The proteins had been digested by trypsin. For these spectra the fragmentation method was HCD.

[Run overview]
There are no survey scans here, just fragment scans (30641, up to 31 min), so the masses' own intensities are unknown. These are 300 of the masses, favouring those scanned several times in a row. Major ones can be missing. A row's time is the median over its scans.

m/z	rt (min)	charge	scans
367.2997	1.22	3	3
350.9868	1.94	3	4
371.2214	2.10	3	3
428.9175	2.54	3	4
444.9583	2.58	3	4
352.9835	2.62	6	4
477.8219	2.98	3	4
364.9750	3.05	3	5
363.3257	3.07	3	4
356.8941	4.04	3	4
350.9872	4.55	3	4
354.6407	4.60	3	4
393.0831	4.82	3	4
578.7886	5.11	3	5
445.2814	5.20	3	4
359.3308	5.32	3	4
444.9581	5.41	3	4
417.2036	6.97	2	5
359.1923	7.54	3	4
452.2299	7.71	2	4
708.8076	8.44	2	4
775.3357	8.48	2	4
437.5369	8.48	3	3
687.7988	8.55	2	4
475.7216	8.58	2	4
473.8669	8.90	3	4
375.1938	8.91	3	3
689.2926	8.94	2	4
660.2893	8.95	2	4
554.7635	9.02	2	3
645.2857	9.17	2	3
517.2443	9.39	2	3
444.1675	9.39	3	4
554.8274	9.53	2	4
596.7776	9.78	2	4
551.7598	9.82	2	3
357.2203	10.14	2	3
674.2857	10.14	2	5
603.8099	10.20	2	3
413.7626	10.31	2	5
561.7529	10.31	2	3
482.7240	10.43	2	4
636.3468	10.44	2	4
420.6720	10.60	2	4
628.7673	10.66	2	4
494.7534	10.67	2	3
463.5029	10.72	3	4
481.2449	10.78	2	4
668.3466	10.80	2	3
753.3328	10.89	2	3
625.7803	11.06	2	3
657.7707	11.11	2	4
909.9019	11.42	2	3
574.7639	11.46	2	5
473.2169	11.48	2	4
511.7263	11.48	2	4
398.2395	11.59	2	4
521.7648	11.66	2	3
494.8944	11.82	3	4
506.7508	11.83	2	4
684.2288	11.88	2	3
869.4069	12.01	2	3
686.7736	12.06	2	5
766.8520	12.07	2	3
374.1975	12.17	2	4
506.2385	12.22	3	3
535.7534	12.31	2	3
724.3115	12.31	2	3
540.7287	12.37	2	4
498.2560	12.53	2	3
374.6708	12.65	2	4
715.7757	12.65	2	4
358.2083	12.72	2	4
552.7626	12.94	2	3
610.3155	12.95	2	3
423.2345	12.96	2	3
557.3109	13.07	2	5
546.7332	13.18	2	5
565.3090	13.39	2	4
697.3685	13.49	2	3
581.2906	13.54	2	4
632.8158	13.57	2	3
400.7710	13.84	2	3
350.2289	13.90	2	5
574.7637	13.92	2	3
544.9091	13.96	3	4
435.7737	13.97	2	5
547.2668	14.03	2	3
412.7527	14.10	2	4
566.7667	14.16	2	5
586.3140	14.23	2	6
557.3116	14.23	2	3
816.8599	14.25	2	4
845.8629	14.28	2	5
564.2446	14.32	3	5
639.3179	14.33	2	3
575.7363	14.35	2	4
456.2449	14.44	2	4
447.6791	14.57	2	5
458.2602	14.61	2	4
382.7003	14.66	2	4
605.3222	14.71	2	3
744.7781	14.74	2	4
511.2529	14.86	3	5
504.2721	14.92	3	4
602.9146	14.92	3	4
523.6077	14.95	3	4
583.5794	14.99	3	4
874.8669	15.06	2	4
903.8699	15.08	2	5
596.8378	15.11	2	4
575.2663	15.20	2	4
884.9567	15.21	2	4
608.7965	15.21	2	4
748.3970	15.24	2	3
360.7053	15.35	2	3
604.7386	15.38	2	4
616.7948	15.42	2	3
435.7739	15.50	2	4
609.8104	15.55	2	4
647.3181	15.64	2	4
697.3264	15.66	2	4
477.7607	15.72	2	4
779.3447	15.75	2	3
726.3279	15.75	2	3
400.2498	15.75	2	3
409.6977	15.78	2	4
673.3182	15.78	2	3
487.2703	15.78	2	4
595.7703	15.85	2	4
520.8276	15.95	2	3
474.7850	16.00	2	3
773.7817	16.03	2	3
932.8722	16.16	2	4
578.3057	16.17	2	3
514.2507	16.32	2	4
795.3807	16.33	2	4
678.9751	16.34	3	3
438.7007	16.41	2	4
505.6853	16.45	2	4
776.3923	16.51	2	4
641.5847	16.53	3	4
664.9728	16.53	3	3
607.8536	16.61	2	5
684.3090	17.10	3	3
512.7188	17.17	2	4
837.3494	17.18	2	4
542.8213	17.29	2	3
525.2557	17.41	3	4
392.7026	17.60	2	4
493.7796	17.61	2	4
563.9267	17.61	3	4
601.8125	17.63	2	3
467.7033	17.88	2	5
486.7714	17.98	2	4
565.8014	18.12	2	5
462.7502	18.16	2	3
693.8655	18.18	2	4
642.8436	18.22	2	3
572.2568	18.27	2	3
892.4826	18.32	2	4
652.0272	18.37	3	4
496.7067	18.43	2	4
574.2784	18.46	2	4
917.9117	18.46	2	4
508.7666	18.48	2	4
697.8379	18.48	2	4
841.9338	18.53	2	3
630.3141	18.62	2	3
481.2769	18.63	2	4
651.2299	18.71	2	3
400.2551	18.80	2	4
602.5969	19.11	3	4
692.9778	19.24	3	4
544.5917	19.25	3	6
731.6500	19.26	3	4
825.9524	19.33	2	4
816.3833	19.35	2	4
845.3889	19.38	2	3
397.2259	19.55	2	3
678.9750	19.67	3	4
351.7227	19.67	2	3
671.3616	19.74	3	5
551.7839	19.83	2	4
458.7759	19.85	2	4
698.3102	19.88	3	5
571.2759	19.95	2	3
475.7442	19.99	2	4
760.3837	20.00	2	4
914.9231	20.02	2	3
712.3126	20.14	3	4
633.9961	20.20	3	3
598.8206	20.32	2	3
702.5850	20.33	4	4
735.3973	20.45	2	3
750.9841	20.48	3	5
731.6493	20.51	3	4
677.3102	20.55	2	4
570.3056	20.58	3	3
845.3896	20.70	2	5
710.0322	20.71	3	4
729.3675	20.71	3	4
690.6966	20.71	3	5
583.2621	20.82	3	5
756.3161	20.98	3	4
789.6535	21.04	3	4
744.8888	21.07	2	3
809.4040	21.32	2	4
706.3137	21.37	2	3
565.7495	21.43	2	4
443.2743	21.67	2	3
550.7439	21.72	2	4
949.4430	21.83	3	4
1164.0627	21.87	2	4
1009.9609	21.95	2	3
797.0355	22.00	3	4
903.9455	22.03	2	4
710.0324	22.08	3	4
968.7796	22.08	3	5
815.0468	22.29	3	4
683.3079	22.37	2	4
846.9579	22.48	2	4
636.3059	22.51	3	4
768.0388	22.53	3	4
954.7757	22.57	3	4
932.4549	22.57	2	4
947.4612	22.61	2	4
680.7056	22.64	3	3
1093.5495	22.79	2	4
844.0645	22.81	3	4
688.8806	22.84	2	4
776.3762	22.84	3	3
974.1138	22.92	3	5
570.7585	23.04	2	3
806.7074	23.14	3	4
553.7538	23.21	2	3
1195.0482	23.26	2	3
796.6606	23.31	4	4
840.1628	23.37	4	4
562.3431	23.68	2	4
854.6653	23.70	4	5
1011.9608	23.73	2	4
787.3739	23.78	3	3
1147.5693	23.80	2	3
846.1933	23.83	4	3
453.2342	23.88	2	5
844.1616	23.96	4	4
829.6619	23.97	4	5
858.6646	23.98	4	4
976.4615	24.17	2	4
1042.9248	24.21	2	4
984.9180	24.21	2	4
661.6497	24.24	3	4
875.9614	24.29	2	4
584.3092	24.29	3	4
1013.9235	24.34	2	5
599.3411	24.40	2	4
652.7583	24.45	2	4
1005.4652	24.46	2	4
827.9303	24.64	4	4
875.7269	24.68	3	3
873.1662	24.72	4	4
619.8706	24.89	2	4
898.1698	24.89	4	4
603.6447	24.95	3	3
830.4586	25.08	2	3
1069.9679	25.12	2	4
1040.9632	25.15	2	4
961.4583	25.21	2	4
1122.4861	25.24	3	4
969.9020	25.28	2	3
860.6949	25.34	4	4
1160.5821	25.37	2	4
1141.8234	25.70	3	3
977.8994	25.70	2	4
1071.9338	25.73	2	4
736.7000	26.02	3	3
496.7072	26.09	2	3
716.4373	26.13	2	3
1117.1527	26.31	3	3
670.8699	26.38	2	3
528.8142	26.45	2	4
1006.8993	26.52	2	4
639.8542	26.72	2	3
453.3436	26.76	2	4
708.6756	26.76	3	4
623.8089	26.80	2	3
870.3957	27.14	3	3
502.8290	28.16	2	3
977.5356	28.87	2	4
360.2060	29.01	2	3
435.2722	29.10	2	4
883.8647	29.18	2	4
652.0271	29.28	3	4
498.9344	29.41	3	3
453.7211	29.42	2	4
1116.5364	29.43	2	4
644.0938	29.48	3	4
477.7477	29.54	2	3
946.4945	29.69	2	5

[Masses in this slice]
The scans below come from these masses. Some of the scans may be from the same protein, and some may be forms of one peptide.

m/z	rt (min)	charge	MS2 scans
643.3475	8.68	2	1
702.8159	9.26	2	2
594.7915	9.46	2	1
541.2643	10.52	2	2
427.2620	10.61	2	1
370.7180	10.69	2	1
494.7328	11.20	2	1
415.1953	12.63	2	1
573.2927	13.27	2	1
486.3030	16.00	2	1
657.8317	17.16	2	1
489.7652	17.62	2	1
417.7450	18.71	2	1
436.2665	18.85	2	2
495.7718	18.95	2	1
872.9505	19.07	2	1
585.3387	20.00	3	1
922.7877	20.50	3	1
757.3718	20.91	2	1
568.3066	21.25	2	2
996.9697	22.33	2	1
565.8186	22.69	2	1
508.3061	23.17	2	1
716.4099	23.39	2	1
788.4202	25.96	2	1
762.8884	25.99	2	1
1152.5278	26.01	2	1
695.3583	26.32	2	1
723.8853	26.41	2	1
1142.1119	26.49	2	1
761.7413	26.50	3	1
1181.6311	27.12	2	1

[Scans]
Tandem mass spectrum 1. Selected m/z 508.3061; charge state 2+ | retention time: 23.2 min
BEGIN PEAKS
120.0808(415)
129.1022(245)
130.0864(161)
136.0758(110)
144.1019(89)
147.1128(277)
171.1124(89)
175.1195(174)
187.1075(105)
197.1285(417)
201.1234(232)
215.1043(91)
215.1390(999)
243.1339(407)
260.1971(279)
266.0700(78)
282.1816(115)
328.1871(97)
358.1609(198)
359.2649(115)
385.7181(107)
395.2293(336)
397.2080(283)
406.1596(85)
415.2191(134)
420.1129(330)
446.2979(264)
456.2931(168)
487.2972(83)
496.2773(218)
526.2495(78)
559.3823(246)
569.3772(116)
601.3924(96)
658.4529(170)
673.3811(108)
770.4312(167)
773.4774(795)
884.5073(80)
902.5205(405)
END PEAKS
Shortlist: {"LEDVLSVLK": "very strong"}
Peak annotations:
147.1128  y1
260.1971  y2
359.2649  y3
446.2979  y4
559.3823  y5
658.4529  y6
773.4774  y7
902.5205  y8
243.1339  b2
358.1609  b3
129.1022  y1-18
130.0864  y1-17
884.5073  y8-18
215.1390  a2
187.1075  internal SV
201.1234  internal LS
215.1043  internal DV
328.1871  internal DVL
415.2191  internal DVLS

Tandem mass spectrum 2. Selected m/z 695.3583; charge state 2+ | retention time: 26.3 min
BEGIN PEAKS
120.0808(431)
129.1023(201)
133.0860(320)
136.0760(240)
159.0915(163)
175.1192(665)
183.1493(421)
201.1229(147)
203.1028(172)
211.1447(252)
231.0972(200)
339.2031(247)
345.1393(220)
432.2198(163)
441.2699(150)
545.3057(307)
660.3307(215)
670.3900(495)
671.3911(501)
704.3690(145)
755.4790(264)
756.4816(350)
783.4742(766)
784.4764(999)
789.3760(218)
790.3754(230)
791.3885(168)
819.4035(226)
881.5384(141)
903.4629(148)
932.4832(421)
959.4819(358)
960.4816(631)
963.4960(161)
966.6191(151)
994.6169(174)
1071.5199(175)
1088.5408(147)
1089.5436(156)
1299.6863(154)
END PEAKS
Shortlist: {"TENILDELTWR": "strong"}
Peak annotations:
175.1192  y1
704.3690  y5
819.4035  y6
932.4832  y7
231.0972  b2
345.1393  b3
203.1028  a2
159.0915  immonium W
Probable co-eluting peptide: RLETVALPLQGLEDLAADR, charge 3, m/z 694.05; its peaks: y4 432.2198, y5 545.3057, y6 660.3307, b6 670.3900, b7 783.4742, y7 789.3760, y9 959.4819

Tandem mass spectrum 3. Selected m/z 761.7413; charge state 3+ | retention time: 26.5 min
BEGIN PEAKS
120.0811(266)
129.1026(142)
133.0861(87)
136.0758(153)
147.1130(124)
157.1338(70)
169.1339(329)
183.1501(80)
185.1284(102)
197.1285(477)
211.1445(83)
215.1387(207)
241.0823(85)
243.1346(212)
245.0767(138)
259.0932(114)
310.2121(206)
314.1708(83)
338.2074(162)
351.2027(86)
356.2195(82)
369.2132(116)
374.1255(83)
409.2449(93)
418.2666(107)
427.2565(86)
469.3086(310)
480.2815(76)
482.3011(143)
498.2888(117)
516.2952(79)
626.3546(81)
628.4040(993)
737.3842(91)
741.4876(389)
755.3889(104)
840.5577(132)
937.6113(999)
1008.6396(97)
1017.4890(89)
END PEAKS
Shortlist: {"ELLAAQEFDEEAPVIPISALK": "very strong"}
Peak annotations:
147.1130  y1
418.2666  y4
628.4040  y6
741.4876  y7
840.5577  y8
937.6113  y9
469.3086  y9^2+
1008.6396  y10
243.1346  b2
356.2195  b3
427.2565  b4
498.2888  b5
626.3546  b6
755.3889  b7
1017.4890  b9
129.1026  y1-18
338.2074  b3-18
409.2449  b4-18
480.2815  b5-18
737.3842  b7-18
215.1387  a2
157.1338  internal LA-28
169.1339  internal PV-28
183.1501  internal IP-28
185.1284  internal LA
197.1285  internal PV
211.1445  internal IP
241.0823  internal EE-18
245.0767  internal DE
259.0932  internal EE
310.2121  internal PVI
369.2132  internal PISA
482.3011  internal PISAL
120.0811  immonium F

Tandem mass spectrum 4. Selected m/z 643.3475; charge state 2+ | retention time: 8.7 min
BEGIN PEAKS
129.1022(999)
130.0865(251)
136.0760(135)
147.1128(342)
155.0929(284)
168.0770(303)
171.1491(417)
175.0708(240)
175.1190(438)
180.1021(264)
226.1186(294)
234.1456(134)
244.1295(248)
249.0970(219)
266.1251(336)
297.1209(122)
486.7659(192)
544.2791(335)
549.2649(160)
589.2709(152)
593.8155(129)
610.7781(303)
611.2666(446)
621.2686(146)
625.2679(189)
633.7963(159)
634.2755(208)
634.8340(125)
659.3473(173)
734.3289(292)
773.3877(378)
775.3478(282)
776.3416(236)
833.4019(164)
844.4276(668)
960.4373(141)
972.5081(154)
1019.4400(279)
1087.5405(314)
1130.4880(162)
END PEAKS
Shortlist: {"VVDKANGNELAR": "very strong"}
Peak annotations:
175.1190  y1
659.3473  y6
773.3877  y7
844.4276  y8
486.7659  y9^2+
1087.5405  y10
544.2791  y10^2+
593.8155  y11^2+
171.1491  a2
634.8340  prec-17^2+

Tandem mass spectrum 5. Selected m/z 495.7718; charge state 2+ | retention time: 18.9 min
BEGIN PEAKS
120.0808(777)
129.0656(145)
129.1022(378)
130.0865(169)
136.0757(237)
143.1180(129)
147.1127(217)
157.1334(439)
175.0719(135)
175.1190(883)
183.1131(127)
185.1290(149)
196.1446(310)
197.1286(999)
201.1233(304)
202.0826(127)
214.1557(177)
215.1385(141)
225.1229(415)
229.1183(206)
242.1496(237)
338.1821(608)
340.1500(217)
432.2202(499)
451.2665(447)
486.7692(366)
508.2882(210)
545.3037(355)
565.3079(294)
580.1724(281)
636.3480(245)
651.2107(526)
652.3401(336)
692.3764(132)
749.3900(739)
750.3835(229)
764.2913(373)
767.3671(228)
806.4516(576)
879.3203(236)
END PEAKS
Shortlist: {"QLGFLGAER": "very strong"}
Peak annotations:
175.1190  y1
432.2202  y4
545.3037  y5
692.3764  y6
749.3900  y7
242.1496  b2
225.1229  b2-17
214.1557  a2
486.7692  prec-18^2+
120.0808  immonium F

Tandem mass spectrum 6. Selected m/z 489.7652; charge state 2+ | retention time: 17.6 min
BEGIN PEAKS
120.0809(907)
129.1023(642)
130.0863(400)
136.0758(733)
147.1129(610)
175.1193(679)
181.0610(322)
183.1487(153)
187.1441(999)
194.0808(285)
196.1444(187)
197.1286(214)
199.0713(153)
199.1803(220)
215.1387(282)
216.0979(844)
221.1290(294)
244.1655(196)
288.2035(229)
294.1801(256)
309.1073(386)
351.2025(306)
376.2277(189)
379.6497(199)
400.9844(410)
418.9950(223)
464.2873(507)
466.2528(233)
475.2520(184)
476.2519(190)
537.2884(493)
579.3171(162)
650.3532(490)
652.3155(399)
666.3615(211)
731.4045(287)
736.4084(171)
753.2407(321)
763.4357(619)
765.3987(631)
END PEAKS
Shortlist: {"SQIADIGFK": "very strong"}
Peak annotations:
147.1129  y1
294.1801  y2
351.2025  y3
464.2873  y4
579.3171  y5
650.3532  y6
763.4357  y7
216.0979  b2
129.1023  y1-18
130.0863  y1-17
199.0713  b2-17
120.0809  immonium F

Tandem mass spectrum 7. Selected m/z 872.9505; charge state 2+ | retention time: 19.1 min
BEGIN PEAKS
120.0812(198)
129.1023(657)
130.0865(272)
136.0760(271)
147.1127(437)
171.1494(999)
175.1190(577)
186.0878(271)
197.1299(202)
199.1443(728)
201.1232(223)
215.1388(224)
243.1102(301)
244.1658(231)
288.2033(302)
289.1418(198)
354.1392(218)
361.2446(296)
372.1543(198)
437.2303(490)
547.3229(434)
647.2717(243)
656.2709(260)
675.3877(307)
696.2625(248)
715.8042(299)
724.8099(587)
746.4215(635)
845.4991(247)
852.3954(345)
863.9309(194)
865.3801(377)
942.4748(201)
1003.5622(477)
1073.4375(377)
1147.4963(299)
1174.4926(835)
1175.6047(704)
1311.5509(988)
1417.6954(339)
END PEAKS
Shortlist: {"VVEGGQGDGTVAQWTLK": "very strong"}
Peak annotations:
147.1127  y1
361.2446  y3
547.3229  y4
675.3877  y5
746.4215  y6
845.4991  y7
1003.5622  y9
1175.6047  y11
1417.6954  y14
199.1443  b2
129.1023  y1-18
130.0865  y1-17
171.1494  a2
863.9309  prec-18^2+
243.1102  internal GGQ
372.1543  internal EGGQ

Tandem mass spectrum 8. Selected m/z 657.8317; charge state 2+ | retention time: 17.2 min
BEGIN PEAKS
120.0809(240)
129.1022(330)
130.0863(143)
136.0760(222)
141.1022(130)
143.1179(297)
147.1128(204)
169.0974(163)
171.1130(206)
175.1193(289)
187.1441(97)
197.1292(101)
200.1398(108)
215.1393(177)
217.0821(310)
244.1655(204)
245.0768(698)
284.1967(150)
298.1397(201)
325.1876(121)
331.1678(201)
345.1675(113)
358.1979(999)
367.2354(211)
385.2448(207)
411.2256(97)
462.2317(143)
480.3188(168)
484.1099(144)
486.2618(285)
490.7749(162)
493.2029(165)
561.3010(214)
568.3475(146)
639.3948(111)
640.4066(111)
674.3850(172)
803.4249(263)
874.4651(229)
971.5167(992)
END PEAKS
Shortlist: {"DEVPAEIVASER": "very strong"}
Peak annotations:
175.1193  y1
462.2317  y4
561.3010  y5
674.3850  y6
803.4249  y7
874.4651  y8
971.5167  y9
486.2618  y9^2+
245.0768  b2
217.0821  a2
284.1967  internal IVA
298.1397  internal PAE
411.2256  internal PAEI

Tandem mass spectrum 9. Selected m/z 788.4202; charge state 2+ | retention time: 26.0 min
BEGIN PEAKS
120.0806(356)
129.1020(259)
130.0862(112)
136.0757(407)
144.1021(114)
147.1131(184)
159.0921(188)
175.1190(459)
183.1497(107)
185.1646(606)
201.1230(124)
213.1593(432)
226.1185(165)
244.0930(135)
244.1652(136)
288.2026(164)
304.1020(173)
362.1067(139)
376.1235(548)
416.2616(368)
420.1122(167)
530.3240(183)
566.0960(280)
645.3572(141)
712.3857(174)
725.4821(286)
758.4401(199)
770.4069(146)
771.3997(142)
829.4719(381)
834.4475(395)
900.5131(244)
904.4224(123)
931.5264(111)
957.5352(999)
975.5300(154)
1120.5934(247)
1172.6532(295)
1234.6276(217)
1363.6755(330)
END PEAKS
Shortlist: {"LVENYGAALDEILR": "very strong"}
Peak annotations:
175.1190  y1
288.2026  y2
530.3240  y4
645.3572  y5
758.4401  y6
829.4719  y7
900.5131  y8
957.5352  y9
1120.5934  y10
1234.6276  y11
1363.6755  y12
213.1593  b2
185.1646  a2
244.0930  internal EN
136.0757  immonium Y

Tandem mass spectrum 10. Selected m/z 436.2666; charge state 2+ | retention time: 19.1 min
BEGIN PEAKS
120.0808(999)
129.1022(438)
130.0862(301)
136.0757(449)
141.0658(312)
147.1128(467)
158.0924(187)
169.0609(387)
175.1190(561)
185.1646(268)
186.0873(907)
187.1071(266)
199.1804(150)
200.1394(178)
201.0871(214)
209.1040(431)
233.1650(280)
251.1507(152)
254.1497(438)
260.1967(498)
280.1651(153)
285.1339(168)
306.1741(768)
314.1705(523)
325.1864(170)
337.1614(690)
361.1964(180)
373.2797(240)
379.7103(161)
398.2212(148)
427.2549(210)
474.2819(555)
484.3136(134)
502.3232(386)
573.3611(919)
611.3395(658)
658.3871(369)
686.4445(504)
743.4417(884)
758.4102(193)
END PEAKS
Shortlist: {"ANIAEILK": "very strong"}
Peak annotations:
147.1128  y1
260.1967  y2
373.2797  y3
502.3232  y4
573.3611  y5
686.4445  y6
186.0873  b2
129.1022  y1-18
130.0862  y1-17
484.3136  y4-18
169.0609  b2-17
158.0924  a2
314.1705  internal IAE
427.2549  internal IAEI

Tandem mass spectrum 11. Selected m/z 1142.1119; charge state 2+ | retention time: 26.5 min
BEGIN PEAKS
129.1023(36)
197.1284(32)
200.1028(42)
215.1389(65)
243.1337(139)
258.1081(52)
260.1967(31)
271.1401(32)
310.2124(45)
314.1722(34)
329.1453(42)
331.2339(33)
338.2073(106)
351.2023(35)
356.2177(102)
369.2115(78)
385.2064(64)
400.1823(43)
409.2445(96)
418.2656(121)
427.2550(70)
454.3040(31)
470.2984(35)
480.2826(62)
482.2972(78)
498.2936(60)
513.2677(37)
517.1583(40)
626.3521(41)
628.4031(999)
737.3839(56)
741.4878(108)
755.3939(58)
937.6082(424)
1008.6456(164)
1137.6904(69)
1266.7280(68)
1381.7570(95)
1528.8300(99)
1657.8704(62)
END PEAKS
Same neutral mass as scan 3, in a different charge state and at about the same time. Shared peaks include scan 3's b5, b6, b7, y4, y6, y7, y9 and y10.
Shortlist: {"ELLAAQEFDEEAPVIPISALK": "very strong"}
Peak annotations:
260.1967  y2
331.2339  y3
418.2656  y4
628.4031  y6
741.4878  y7
937.6082  y9
1008.6456  y10
1137.6904  y11
1266.7280  y12
1381.7570  y13
1528.8300  y14
1657.8704  y15
243.1337  b2
356.2177  b3
427.2550  b4
498.2936  b5
626.3521  b6
755.3939  b7
129.1023  y1-18
338.2073  b3-18
409.2445  b4-18
480.2826  b5-18
737.3839  b7-18
215.1389  a2
470.2984  a5
197.1284  internal PV
200.1028  internal AQ
258.1081  internal QE
271.1401  internal AAQ
310.2124  internal PVI
329.1453  internal AQE
369.2115  internal PISA
400.1823  internal AAQE
482.2972  internal PISAL

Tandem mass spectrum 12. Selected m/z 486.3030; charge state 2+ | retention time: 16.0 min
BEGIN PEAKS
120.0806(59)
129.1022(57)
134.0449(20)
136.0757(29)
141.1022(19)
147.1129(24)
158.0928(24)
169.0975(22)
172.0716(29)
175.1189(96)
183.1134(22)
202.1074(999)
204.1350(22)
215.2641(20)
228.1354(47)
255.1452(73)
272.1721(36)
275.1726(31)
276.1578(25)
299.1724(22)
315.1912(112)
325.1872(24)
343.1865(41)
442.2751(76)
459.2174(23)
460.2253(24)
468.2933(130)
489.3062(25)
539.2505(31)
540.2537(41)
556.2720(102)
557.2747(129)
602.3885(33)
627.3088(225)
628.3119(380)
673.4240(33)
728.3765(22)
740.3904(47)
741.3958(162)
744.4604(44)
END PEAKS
Shortlist: {"LNAALTIAGK": "strong"}
Peak annotations:
147.1129  y1
204.1350  y2
275.1726  y3
489.3062  y5
602.3885  y6
673.4240  y7
744.4604  y8
228.1354  b2
299.1724  b3
129.1022  y1-18

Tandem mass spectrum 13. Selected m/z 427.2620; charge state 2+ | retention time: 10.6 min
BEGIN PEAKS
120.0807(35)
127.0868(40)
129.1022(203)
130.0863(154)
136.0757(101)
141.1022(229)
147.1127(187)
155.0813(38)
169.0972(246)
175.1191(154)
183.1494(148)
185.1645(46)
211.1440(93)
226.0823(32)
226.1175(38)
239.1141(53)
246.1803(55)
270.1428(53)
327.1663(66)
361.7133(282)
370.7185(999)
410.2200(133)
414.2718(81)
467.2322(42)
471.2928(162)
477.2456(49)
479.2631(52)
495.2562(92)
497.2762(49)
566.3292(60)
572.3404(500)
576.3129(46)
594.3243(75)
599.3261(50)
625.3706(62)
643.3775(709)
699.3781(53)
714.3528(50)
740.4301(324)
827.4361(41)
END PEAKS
Shortlist: {"LPATGPAVK": "very strong"}
Peak annotations:
147.1127  y1
246.1803  y2
414.2718  y4
471.2928  y5
572.3404  y6
643.3775  y7
740.4301  y8
370.7185  y8^2+
211.1440  b2
129.1022  y1-18
130.0863  y1-17
625.3706  y7-18
361.7133  y8-18^2+
183.1494  a2
127.0868  internal GP-28
141.1022  internal PA-28
155.0813  internal GP
169.0972  internal PA
226.1175  internal GPA
270.1428  internal PAT
327.1663  internal PATG
495.2562  internal PATGPA

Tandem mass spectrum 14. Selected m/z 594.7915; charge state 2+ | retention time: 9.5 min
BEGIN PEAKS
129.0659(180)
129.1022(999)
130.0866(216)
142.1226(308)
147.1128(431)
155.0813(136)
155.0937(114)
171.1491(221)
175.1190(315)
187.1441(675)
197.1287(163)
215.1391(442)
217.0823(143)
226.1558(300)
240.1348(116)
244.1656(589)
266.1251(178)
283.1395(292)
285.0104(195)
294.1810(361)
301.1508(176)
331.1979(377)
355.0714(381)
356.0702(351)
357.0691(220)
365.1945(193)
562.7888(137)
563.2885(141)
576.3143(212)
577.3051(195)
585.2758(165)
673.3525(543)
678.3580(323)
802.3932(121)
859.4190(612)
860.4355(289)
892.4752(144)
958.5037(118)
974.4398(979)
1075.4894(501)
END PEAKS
Shortlist: {"ITDGEGGEVSPK": "very strong"}
Peak annotations:
147.1128  y1
244.1656  y2
331.1979  y3
673.3525  y7
802.3932  y8
859.4190  y9
974.4398  y10
1075.4894  y11
215.1391  b2
129.1022  y1-18
130.0866  y1-17
226.1558  y2-18
197.1287  b2-18
187.1441  a2
217.0823  internal TD

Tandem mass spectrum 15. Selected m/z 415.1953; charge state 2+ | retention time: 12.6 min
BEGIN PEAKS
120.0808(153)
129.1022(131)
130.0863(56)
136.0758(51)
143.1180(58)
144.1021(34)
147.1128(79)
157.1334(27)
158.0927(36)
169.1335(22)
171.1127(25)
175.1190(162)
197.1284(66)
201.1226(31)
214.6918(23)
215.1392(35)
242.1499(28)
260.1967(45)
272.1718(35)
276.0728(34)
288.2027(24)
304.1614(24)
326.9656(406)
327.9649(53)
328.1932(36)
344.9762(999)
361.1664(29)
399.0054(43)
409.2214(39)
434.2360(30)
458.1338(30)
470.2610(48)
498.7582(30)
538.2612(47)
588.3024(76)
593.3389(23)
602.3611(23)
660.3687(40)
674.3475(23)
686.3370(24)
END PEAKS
Shortlist: {"SGFEYAR": "strong"}
Peak annotations:
175.1190  y1
409.2214  y3
538.2612  y4
158.0927  y1-17
120.0808  immonium F
136.0758  immonium Y

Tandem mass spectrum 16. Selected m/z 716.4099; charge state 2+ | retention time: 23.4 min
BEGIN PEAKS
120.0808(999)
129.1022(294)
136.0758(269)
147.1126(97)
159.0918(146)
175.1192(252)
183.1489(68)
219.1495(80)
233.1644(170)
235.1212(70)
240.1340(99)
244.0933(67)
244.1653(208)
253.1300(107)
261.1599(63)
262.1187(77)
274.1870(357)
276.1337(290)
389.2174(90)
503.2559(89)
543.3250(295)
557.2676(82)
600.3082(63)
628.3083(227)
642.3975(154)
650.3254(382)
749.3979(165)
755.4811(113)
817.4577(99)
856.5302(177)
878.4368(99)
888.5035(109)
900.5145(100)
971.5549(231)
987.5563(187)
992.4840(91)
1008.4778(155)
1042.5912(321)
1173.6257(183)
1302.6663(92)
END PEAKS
Shortlist: {"AGFIADTLVPVATR isolated at M+1": "very strong"}
Peak annotations:
175.1192  y1
543.3250  y5
642.3975  y6
755.4811  y7
856.5302  y8
971.5549  y9
1042.5912  y10
276.1337  b3
389.2174  b4
557.2676  b6-18
233.1644  internal FI-28
261.1599  internal FI
120.0808  immonium F

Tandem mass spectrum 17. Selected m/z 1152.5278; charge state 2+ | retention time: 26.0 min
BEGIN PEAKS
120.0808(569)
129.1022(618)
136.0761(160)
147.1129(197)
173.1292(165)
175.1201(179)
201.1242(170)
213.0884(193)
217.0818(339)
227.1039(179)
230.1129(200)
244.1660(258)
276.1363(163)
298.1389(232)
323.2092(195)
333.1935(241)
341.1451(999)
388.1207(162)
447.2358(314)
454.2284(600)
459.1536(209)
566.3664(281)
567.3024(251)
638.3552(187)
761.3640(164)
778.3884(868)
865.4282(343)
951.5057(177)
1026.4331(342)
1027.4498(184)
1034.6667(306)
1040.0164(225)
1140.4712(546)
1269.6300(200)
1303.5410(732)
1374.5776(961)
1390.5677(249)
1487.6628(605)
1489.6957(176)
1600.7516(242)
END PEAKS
Shortlist: {"SEFPDQLLAYNC[+58.0055]SPSFNWK": "strong"}
Peak annotations:
147.1129  y1
333.1935  y2
447.2358  y3
778.3884  y6
865.4282  y7
1026.4331  y8
1140.4712  y9
1303.5410  y10
1374.5776  y11
1487.6628  y12
1600.7516  y13
217.0818  b2
129.1022  y1-18
761.3640  y6-17
213.0884  internal PD
341.1451  internal PDQ
454.2284  internal PDQL
638.3552  internal PDQLLA
120.0808  immonium F
136.0761  immonium Y

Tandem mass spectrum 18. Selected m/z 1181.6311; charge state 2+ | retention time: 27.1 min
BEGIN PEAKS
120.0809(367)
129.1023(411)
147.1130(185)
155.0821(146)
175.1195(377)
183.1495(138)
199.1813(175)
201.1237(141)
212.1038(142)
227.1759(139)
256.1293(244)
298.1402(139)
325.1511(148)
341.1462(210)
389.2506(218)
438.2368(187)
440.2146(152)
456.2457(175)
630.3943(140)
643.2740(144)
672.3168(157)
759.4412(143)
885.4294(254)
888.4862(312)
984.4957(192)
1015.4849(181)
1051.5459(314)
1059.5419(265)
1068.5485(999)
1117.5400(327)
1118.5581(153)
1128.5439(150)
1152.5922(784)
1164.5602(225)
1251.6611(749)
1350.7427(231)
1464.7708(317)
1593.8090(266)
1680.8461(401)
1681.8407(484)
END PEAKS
Shortlist: {"LLPGTSLSENVVTYEEQILTR": "very strong"}
Peak annotations:
175.1195  y1
389.2506  y3
630.3943  y5
759.4412  y6
888.4862  y7
1051.5459  y8
1152.5922  y9
1251.6611  y10
1464.7708  y12
1593.8090  y13
1680.8461  y14
1068.5485  y19^2+
227.1759  b2
1059.5419  y19-18^2+
199.1813  a2
155.0821  internal PG
201.1237  internal SL
256.1293  internal PGT
456.2457  internal PGTSL
1681.8407  y14 M+1

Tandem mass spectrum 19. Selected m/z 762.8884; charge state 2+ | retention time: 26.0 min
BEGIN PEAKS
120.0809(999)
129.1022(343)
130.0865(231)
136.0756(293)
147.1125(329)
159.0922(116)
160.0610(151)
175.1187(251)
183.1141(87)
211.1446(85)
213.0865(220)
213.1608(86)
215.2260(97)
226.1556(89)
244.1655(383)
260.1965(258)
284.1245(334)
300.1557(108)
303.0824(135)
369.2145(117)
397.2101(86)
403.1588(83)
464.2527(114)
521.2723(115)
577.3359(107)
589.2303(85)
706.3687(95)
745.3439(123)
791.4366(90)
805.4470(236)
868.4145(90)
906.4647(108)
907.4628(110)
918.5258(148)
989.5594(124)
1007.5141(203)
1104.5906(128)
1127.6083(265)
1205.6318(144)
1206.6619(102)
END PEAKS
Shortlist: {"DGFTDAIVELGYPK": "strong"}
Peak annotations:
147.1125  y1
244.1655  y2
464.2527  y4
577.3359  y5
706.3687  y6
805.4470  y7
918.5258  y8
989.5594  y9
1104.5906  y10
1205.6318  y11
129.1022  y1-18
130.0865  y1-17
226.1556  y2-18
403.1588  b4-18
589.2303  b6-18
213.1608  internal IV
300.1557  internal DAI
120.0809  immonium F
136.0756  immonium Y

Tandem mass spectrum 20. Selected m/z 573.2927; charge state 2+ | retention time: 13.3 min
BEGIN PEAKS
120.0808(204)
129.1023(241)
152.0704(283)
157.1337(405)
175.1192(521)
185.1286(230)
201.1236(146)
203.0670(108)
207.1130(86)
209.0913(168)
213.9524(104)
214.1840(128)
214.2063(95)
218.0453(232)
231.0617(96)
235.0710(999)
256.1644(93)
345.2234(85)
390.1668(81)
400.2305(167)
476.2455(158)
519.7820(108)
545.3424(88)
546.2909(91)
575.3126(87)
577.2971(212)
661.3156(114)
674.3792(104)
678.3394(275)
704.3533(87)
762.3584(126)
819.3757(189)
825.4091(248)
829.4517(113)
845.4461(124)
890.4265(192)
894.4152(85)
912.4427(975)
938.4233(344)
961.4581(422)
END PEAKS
Shortlist: {"AIAADETLADR": "very strong"}
Peak annotations:
175.1192  y1
575.3126  y5
704.3533  y6
819.3757  y7
890.4265  y8
961.4581  y9
185.1286  b2
256.1644  b3
157.1337  a2

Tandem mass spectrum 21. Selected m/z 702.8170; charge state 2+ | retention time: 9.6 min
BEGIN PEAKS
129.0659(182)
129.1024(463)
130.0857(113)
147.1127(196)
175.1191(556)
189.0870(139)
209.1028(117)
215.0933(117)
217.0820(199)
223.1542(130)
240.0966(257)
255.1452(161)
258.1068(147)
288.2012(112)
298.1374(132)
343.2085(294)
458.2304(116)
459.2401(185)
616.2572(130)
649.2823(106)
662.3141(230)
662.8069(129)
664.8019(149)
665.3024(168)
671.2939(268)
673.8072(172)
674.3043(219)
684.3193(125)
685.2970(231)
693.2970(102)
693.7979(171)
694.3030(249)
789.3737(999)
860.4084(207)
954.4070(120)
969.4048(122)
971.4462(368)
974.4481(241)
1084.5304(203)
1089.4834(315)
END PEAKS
Shortlist: {"DTVDNAPETASER": "very strong"}
Peak annotations:
175.1191  y1
789.3737  y7
860.4084  y8
974.4481  y9
1089.4834  y10
217.0820  b2
616.2572  b6
674.3043  y6-18
298.1374  b3-18
189.0870  a2
694.3030  prec-17^2+

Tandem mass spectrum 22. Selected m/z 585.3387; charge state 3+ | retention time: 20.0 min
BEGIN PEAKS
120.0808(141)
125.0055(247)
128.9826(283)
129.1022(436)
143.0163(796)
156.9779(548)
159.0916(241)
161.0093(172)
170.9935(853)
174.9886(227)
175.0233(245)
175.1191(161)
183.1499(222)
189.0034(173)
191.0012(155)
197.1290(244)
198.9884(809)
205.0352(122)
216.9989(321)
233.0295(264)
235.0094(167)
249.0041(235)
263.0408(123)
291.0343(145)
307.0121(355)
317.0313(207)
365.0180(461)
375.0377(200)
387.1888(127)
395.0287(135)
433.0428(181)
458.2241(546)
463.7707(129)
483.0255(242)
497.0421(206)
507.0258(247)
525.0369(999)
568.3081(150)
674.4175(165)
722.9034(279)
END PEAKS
Shortlist: {"VPIPTGSVTDLTANLKK": "weak"}
Peak annotations:
674.4175  y6
722.9034  y14^2+
197.1290  b2
129.1022  y1-18

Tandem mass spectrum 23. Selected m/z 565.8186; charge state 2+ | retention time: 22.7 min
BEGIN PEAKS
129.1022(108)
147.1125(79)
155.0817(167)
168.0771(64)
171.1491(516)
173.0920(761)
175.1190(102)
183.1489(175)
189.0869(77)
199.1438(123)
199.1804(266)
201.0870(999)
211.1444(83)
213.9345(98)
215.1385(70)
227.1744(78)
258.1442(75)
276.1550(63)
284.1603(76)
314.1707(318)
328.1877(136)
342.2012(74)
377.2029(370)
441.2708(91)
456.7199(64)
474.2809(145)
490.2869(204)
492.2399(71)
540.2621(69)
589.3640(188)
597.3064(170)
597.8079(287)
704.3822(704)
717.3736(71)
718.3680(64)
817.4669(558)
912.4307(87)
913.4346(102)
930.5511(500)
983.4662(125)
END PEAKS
Shortlist: {"AELIDVLTEK": "very strong"}
Peak annotations:
147.1125  y1
276.1550  y2
377.2029  y3
490.2869  y4
704.3822  y6
817.4669  y7
930.5511  y8
201.0870  b2
314.1707  b3
129.1022  y1-18
258.1442  y2-18
173.0920  a2
199.1804  internal LI-28
215.1385  internal LT
227.1744  internal LI
328.1877  internal IDV
342.2012  internal LID
441.2708  internal LIDV

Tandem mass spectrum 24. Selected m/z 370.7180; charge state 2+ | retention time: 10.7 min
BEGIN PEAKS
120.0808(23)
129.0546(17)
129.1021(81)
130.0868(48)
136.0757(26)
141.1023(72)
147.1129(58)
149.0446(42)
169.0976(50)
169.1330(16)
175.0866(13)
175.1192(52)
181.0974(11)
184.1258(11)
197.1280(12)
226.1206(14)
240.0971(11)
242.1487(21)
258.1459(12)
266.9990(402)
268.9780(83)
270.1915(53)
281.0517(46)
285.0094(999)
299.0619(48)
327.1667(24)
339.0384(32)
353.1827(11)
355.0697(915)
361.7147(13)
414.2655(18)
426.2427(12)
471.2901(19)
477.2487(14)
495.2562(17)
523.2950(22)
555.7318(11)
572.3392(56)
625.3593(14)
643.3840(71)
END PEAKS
Relative to scan 13, the neutral mass is about 113.09 Da lighter. The peaks in common include that scan's y1, y4, y5, y6 and y7.
Shortlist: {"PATGPAVK": "strong"}
Peak annotations:
147.1129  y1
414.2655  y4
471.2901  y5
572.3392  y6
643.3840  y7
169.0976  b2
327.1667  b4
495.2562  b6
129.1021  y1-18
130.0868  y1-17
625.3593  y7-18
477.2487  b6-18
141.1023  a2
242.1487  a3
361.7147  prec-18^2+

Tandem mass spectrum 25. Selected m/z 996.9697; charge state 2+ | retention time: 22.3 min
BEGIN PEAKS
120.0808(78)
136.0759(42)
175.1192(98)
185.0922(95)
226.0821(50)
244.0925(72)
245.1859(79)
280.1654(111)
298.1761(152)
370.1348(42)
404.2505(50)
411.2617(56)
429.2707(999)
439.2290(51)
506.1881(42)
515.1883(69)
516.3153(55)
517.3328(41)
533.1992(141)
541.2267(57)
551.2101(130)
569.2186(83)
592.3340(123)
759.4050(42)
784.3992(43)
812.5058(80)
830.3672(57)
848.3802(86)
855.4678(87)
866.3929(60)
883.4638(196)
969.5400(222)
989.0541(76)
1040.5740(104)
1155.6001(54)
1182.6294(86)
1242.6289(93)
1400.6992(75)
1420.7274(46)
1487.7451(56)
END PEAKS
Shortlist: {"ENFNSGTSDAPIQDLIDR isolated at M+1": "strong", "ENFN[Deamidated]SGTSDAPIQDLIDR": "very weak"}
Either deamidation, or the instrument picked a heavier isotope.
Peak annotations (top candidate):
175.1192  y1
516.3153  y4
759.4050  y6
969.5400  y8
1040.5740  y9
1155.6001  y10
1242.6289  y11
1400.6992  y13
1487.7451  y14
244.0925  b2
855.4678  y7-17
226.0821  b2-18
120.0808  immonium F

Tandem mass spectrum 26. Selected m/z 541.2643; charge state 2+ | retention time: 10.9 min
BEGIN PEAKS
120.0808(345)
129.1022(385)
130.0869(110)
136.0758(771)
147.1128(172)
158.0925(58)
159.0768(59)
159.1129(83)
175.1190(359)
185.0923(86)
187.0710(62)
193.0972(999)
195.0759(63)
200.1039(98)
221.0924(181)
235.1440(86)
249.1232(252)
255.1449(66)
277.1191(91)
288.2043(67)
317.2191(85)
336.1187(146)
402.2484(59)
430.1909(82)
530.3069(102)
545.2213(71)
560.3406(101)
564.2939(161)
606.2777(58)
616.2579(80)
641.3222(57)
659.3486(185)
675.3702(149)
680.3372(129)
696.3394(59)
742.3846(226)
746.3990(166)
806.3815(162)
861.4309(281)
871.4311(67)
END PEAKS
Shortlist: {"GYDADTAAAVK": "very strong"}
Peak annotations:
147.1128  y1
317.2191  y3
560.3406  y6
675.3702  y7
746.3990  y8
861.4309  y9
221.0924  b2
336.1187  b3
129.1022  y1-18
130.0869  y1-17
193.0972  a2
159.0768  internal DA-28
187.0710  internal DA
136.0758  immonium Y
Probable co-eluting peptide: FEM[Oxidation]EQNLR, charge 2, m/z 541.75; its peaks: y1 175.1190, b2 277.1191, y2 288.2043, y3 402.2484, y4 530.3069, y5 659.3486, y6 806.3815

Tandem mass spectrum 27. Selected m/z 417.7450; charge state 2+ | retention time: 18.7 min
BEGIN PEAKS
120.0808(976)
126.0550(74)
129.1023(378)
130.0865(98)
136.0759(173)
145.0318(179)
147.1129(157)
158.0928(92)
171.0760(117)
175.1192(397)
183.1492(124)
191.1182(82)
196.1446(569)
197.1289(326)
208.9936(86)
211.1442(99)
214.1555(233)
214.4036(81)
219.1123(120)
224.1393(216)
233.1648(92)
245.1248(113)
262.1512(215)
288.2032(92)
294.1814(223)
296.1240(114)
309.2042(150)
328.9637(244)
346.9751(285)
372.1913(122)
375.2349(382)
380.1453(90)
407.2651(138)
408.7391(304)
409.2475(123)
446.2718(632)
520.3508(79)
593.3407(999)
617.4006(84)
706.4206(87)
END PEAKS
Shortlist: {"QLFALSR": "very strong"}
Peak annotations:
175.1192  y1
262.1512  y2
375.2349  y3
446.2718  y4
593.3407  y5
706.4206  y6
158.0928  y1-17
245.1248  y2-17
224.1393  b2-18
372.1913  b3-17
214.1555  a2
408.7391  prec-18^2+
191.1182  internal FA-28
219.1123  internal FA
120.0808  immonium F

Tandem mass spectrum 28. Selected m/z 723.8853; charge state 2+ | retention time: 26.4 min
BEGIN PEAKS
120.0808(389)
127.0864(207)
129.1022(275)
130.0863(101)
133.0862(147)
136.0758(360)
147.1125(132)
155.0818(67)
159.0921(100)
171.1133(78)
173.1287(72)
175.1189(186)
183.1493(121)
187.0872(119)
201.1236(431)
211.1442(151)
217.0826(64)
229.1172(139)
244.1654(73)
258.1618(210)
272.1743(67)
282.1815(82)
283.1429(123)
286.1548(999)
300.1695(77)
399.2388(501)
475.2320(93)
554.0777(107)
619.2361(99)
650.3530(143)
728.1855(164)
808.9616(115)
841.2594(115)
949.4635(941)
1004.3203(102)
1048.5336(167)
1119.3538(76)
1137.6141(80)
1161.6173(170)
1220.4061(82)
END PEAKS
Shortlist: {"VWLVPSDFGDALK": "strong"}
Peak annotations:
147.1125  y1
650.3530  y6
949.4635  y9
475.2320  y9^2+
1048.5336  y10
1161.6173  y11
286.1548  b2
399.2388  b3
129.1022  y1-18
130.0863  y1-17
258.1618  a2
272.1743  internal WL-28
300.1695  internal WL
619.2361  internal PSDFGD
120.0808  immonium F
159.0921  immonium W

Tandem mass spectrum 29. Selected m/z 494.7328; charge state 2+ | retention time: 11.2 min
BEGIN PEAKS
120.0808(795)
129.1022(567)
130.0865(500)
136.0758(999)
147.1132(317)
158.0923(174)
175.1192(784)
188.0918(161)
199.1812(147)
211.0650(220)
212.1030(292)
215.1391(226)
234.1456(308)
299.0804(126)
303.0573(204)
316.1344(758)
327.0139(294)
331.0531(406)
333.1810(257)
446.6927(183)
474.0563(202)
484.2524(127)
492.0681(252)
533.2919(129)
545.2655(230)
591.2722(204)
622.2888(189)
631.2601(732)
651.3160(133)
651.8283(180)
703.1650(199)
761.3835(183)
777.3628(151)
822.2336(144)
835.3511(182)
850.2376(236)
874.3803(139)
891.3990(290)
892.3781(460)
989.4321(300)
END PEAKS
Shortlist: {"PNEDAEVSK": "very strong"}
Peak annotations:
147.1132  y1
234.1456  y2
533.2919  y5
777.3628  y7
891.3990  y8
212.1030  b2
129.1022  y1-18
130.0865  y1-17
874.3803  y8-17

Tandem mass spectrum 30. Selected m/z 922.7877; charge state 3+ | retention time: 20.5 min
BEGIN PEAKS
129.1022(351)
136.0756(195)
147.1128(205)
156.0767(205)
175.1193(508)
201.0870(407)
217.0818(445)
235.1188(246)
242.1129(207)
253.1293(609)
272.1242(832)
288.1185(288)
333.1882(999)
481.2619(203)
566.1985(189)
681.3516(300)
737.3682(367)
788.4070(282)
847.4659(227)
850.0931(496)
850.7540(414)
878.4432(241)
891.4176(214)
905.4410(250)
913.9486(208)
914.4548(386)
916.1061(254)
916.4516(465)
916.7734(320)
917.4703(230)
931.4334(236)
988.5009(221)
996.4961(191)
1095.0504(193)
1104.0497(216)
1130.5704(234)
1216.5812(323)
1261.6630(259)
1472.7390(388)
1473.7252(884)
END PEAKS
Shortlist: {"TDAEAATLITSDVDERDRPFLDGTR isolated at M+2": "strong"}
Peak annotations:
175.1193  y1
333.1882  y3
481.2619  y8^2+
681.3516  y11^2+
788.4070  y13^2+
996.4961  y17^2+
850.0931  y23^3+
217.0818  b2
288.1185  b3
1216.5812  b22^2+
931.4334  y16-17^2+
1095.0504  y19-17^2+
1130.5704  y20-17^2+
916.1061  prec-18^3+
916.4516  prec-17^3+
272.1242  internal AEA

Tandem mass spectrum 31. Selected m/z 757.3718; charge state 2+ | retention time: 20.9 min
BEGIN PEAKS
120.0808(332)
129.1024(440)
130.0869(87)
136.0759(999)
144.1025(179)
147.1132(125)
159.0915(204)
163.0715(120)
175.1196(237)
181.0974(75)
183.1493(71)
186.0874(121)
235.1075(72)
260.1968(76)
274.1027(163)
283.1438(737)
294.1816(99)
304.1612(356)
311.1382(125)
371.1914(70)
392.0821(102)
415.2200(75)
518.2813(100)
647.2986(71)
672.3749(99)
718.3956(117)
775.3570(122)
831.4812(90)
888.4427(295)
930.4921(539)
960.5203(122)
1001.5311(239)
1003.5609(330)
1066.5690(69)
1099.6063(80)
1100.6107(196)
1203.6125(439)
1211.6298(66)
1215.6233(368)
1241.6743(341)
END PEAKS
Shortlist: {"YFGGEELTVEEIK": "very strong"}
Peak annotations:
147.1132  y1
260.1968  y2
518.2813  y4
718.3956  y6
831.4812  y7
960.5203  y8
1203.6125  y11
311.1382  b2
129.1024  y1-18
130.0869  y1-17
283.1438  a2
120.0808  immonium F
136.0759  immonium Y

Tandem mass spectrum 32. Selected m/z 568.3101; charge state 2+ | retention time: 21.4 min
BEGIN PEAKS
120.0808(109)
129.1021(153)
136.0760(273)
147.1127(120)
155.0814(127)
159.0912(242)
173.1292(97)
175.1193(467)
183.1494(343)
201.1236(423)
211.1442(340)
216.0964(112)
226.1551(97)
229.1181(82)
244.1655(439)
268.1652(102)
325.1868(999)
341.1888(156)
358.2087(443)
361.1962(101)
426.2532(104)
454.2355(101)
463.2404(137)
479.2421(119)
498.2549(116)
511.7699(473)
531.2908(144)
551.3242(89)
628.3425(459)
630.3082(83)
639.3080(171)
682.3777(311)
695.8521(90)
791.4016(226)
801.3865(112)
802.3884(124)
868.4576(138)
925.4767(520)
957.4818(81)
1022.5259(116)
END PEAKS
Shortlist: {"LPGWIAHWR": "very strong"}
Peak annotations:
175.1193  y1
361.1962  y2
498.2549  y3
682.3777  y5
868.4576  y6
925.4767  y7
463.2404  y7^2+
1022.5259  y8
511.7699  y8^2+
211.1442  b2
268.1652  b3
183.1494  a2
159.0912  immonium W

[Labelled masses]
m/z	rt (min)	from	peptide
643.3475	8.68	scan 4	VVDKANGNELAR
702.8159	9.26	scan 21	DTVDNAPETASER
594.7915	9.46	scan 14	ITDGEGGEVSPK
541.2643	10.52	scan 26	GYDADTAAAVK
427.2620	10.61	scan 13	LPATGPAVK
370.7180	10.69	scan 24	PATGPAVK
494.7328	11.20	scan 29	PNEDAEVSK
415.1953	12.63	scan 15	SGFEYAR
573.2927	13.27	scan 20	AIAADETLADR
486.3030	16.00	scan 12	LNAALTIAGK
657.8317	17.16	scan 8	DEVPAEIVASER
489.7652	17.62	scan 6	SQIADIGFK
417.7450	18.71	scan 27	QLFALSR
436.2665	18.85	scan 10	ANIAEILK
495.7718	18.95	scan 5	QLGFLGAER
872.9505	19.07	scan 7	VVEGGQGDGTVAQWTLK
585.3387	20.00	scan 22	VPIPTGSVTDLTANLKK (uncertain)
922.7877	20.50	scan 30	TDAEAATLITSDVDERDRPFLDGTR isolated at M+2
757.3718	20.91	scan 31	YFGGEELTVEEIK
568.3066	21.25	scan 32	LPGWIAHWR
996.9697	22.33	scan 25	ENFNSGTSDAPIQDLIDR isolated at M+1
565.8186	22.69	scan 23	AELIDVLTEK
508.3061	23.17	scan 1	LEDVLSVLK
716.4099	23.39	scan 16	AGFIADTLVPVATR isolated at M+1
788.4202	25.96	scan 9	LVENYGAALDEILR
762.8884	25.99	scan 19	DGFTDAIVELGYPK
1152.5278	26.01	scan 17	SEFPDQLLAYNC[+58.0055]SPSFNWK
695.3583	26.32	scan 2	TENILDELTWR
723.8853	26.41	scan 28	VWLVPSDFGDALK
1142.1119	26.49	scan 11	ELLAAQEFDEEAPVIPISALK
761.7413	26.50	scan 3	ELLAAQEFDEEAPVIPISALK
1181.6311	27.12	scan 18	LLPGTSLSENVVTYEEQILTR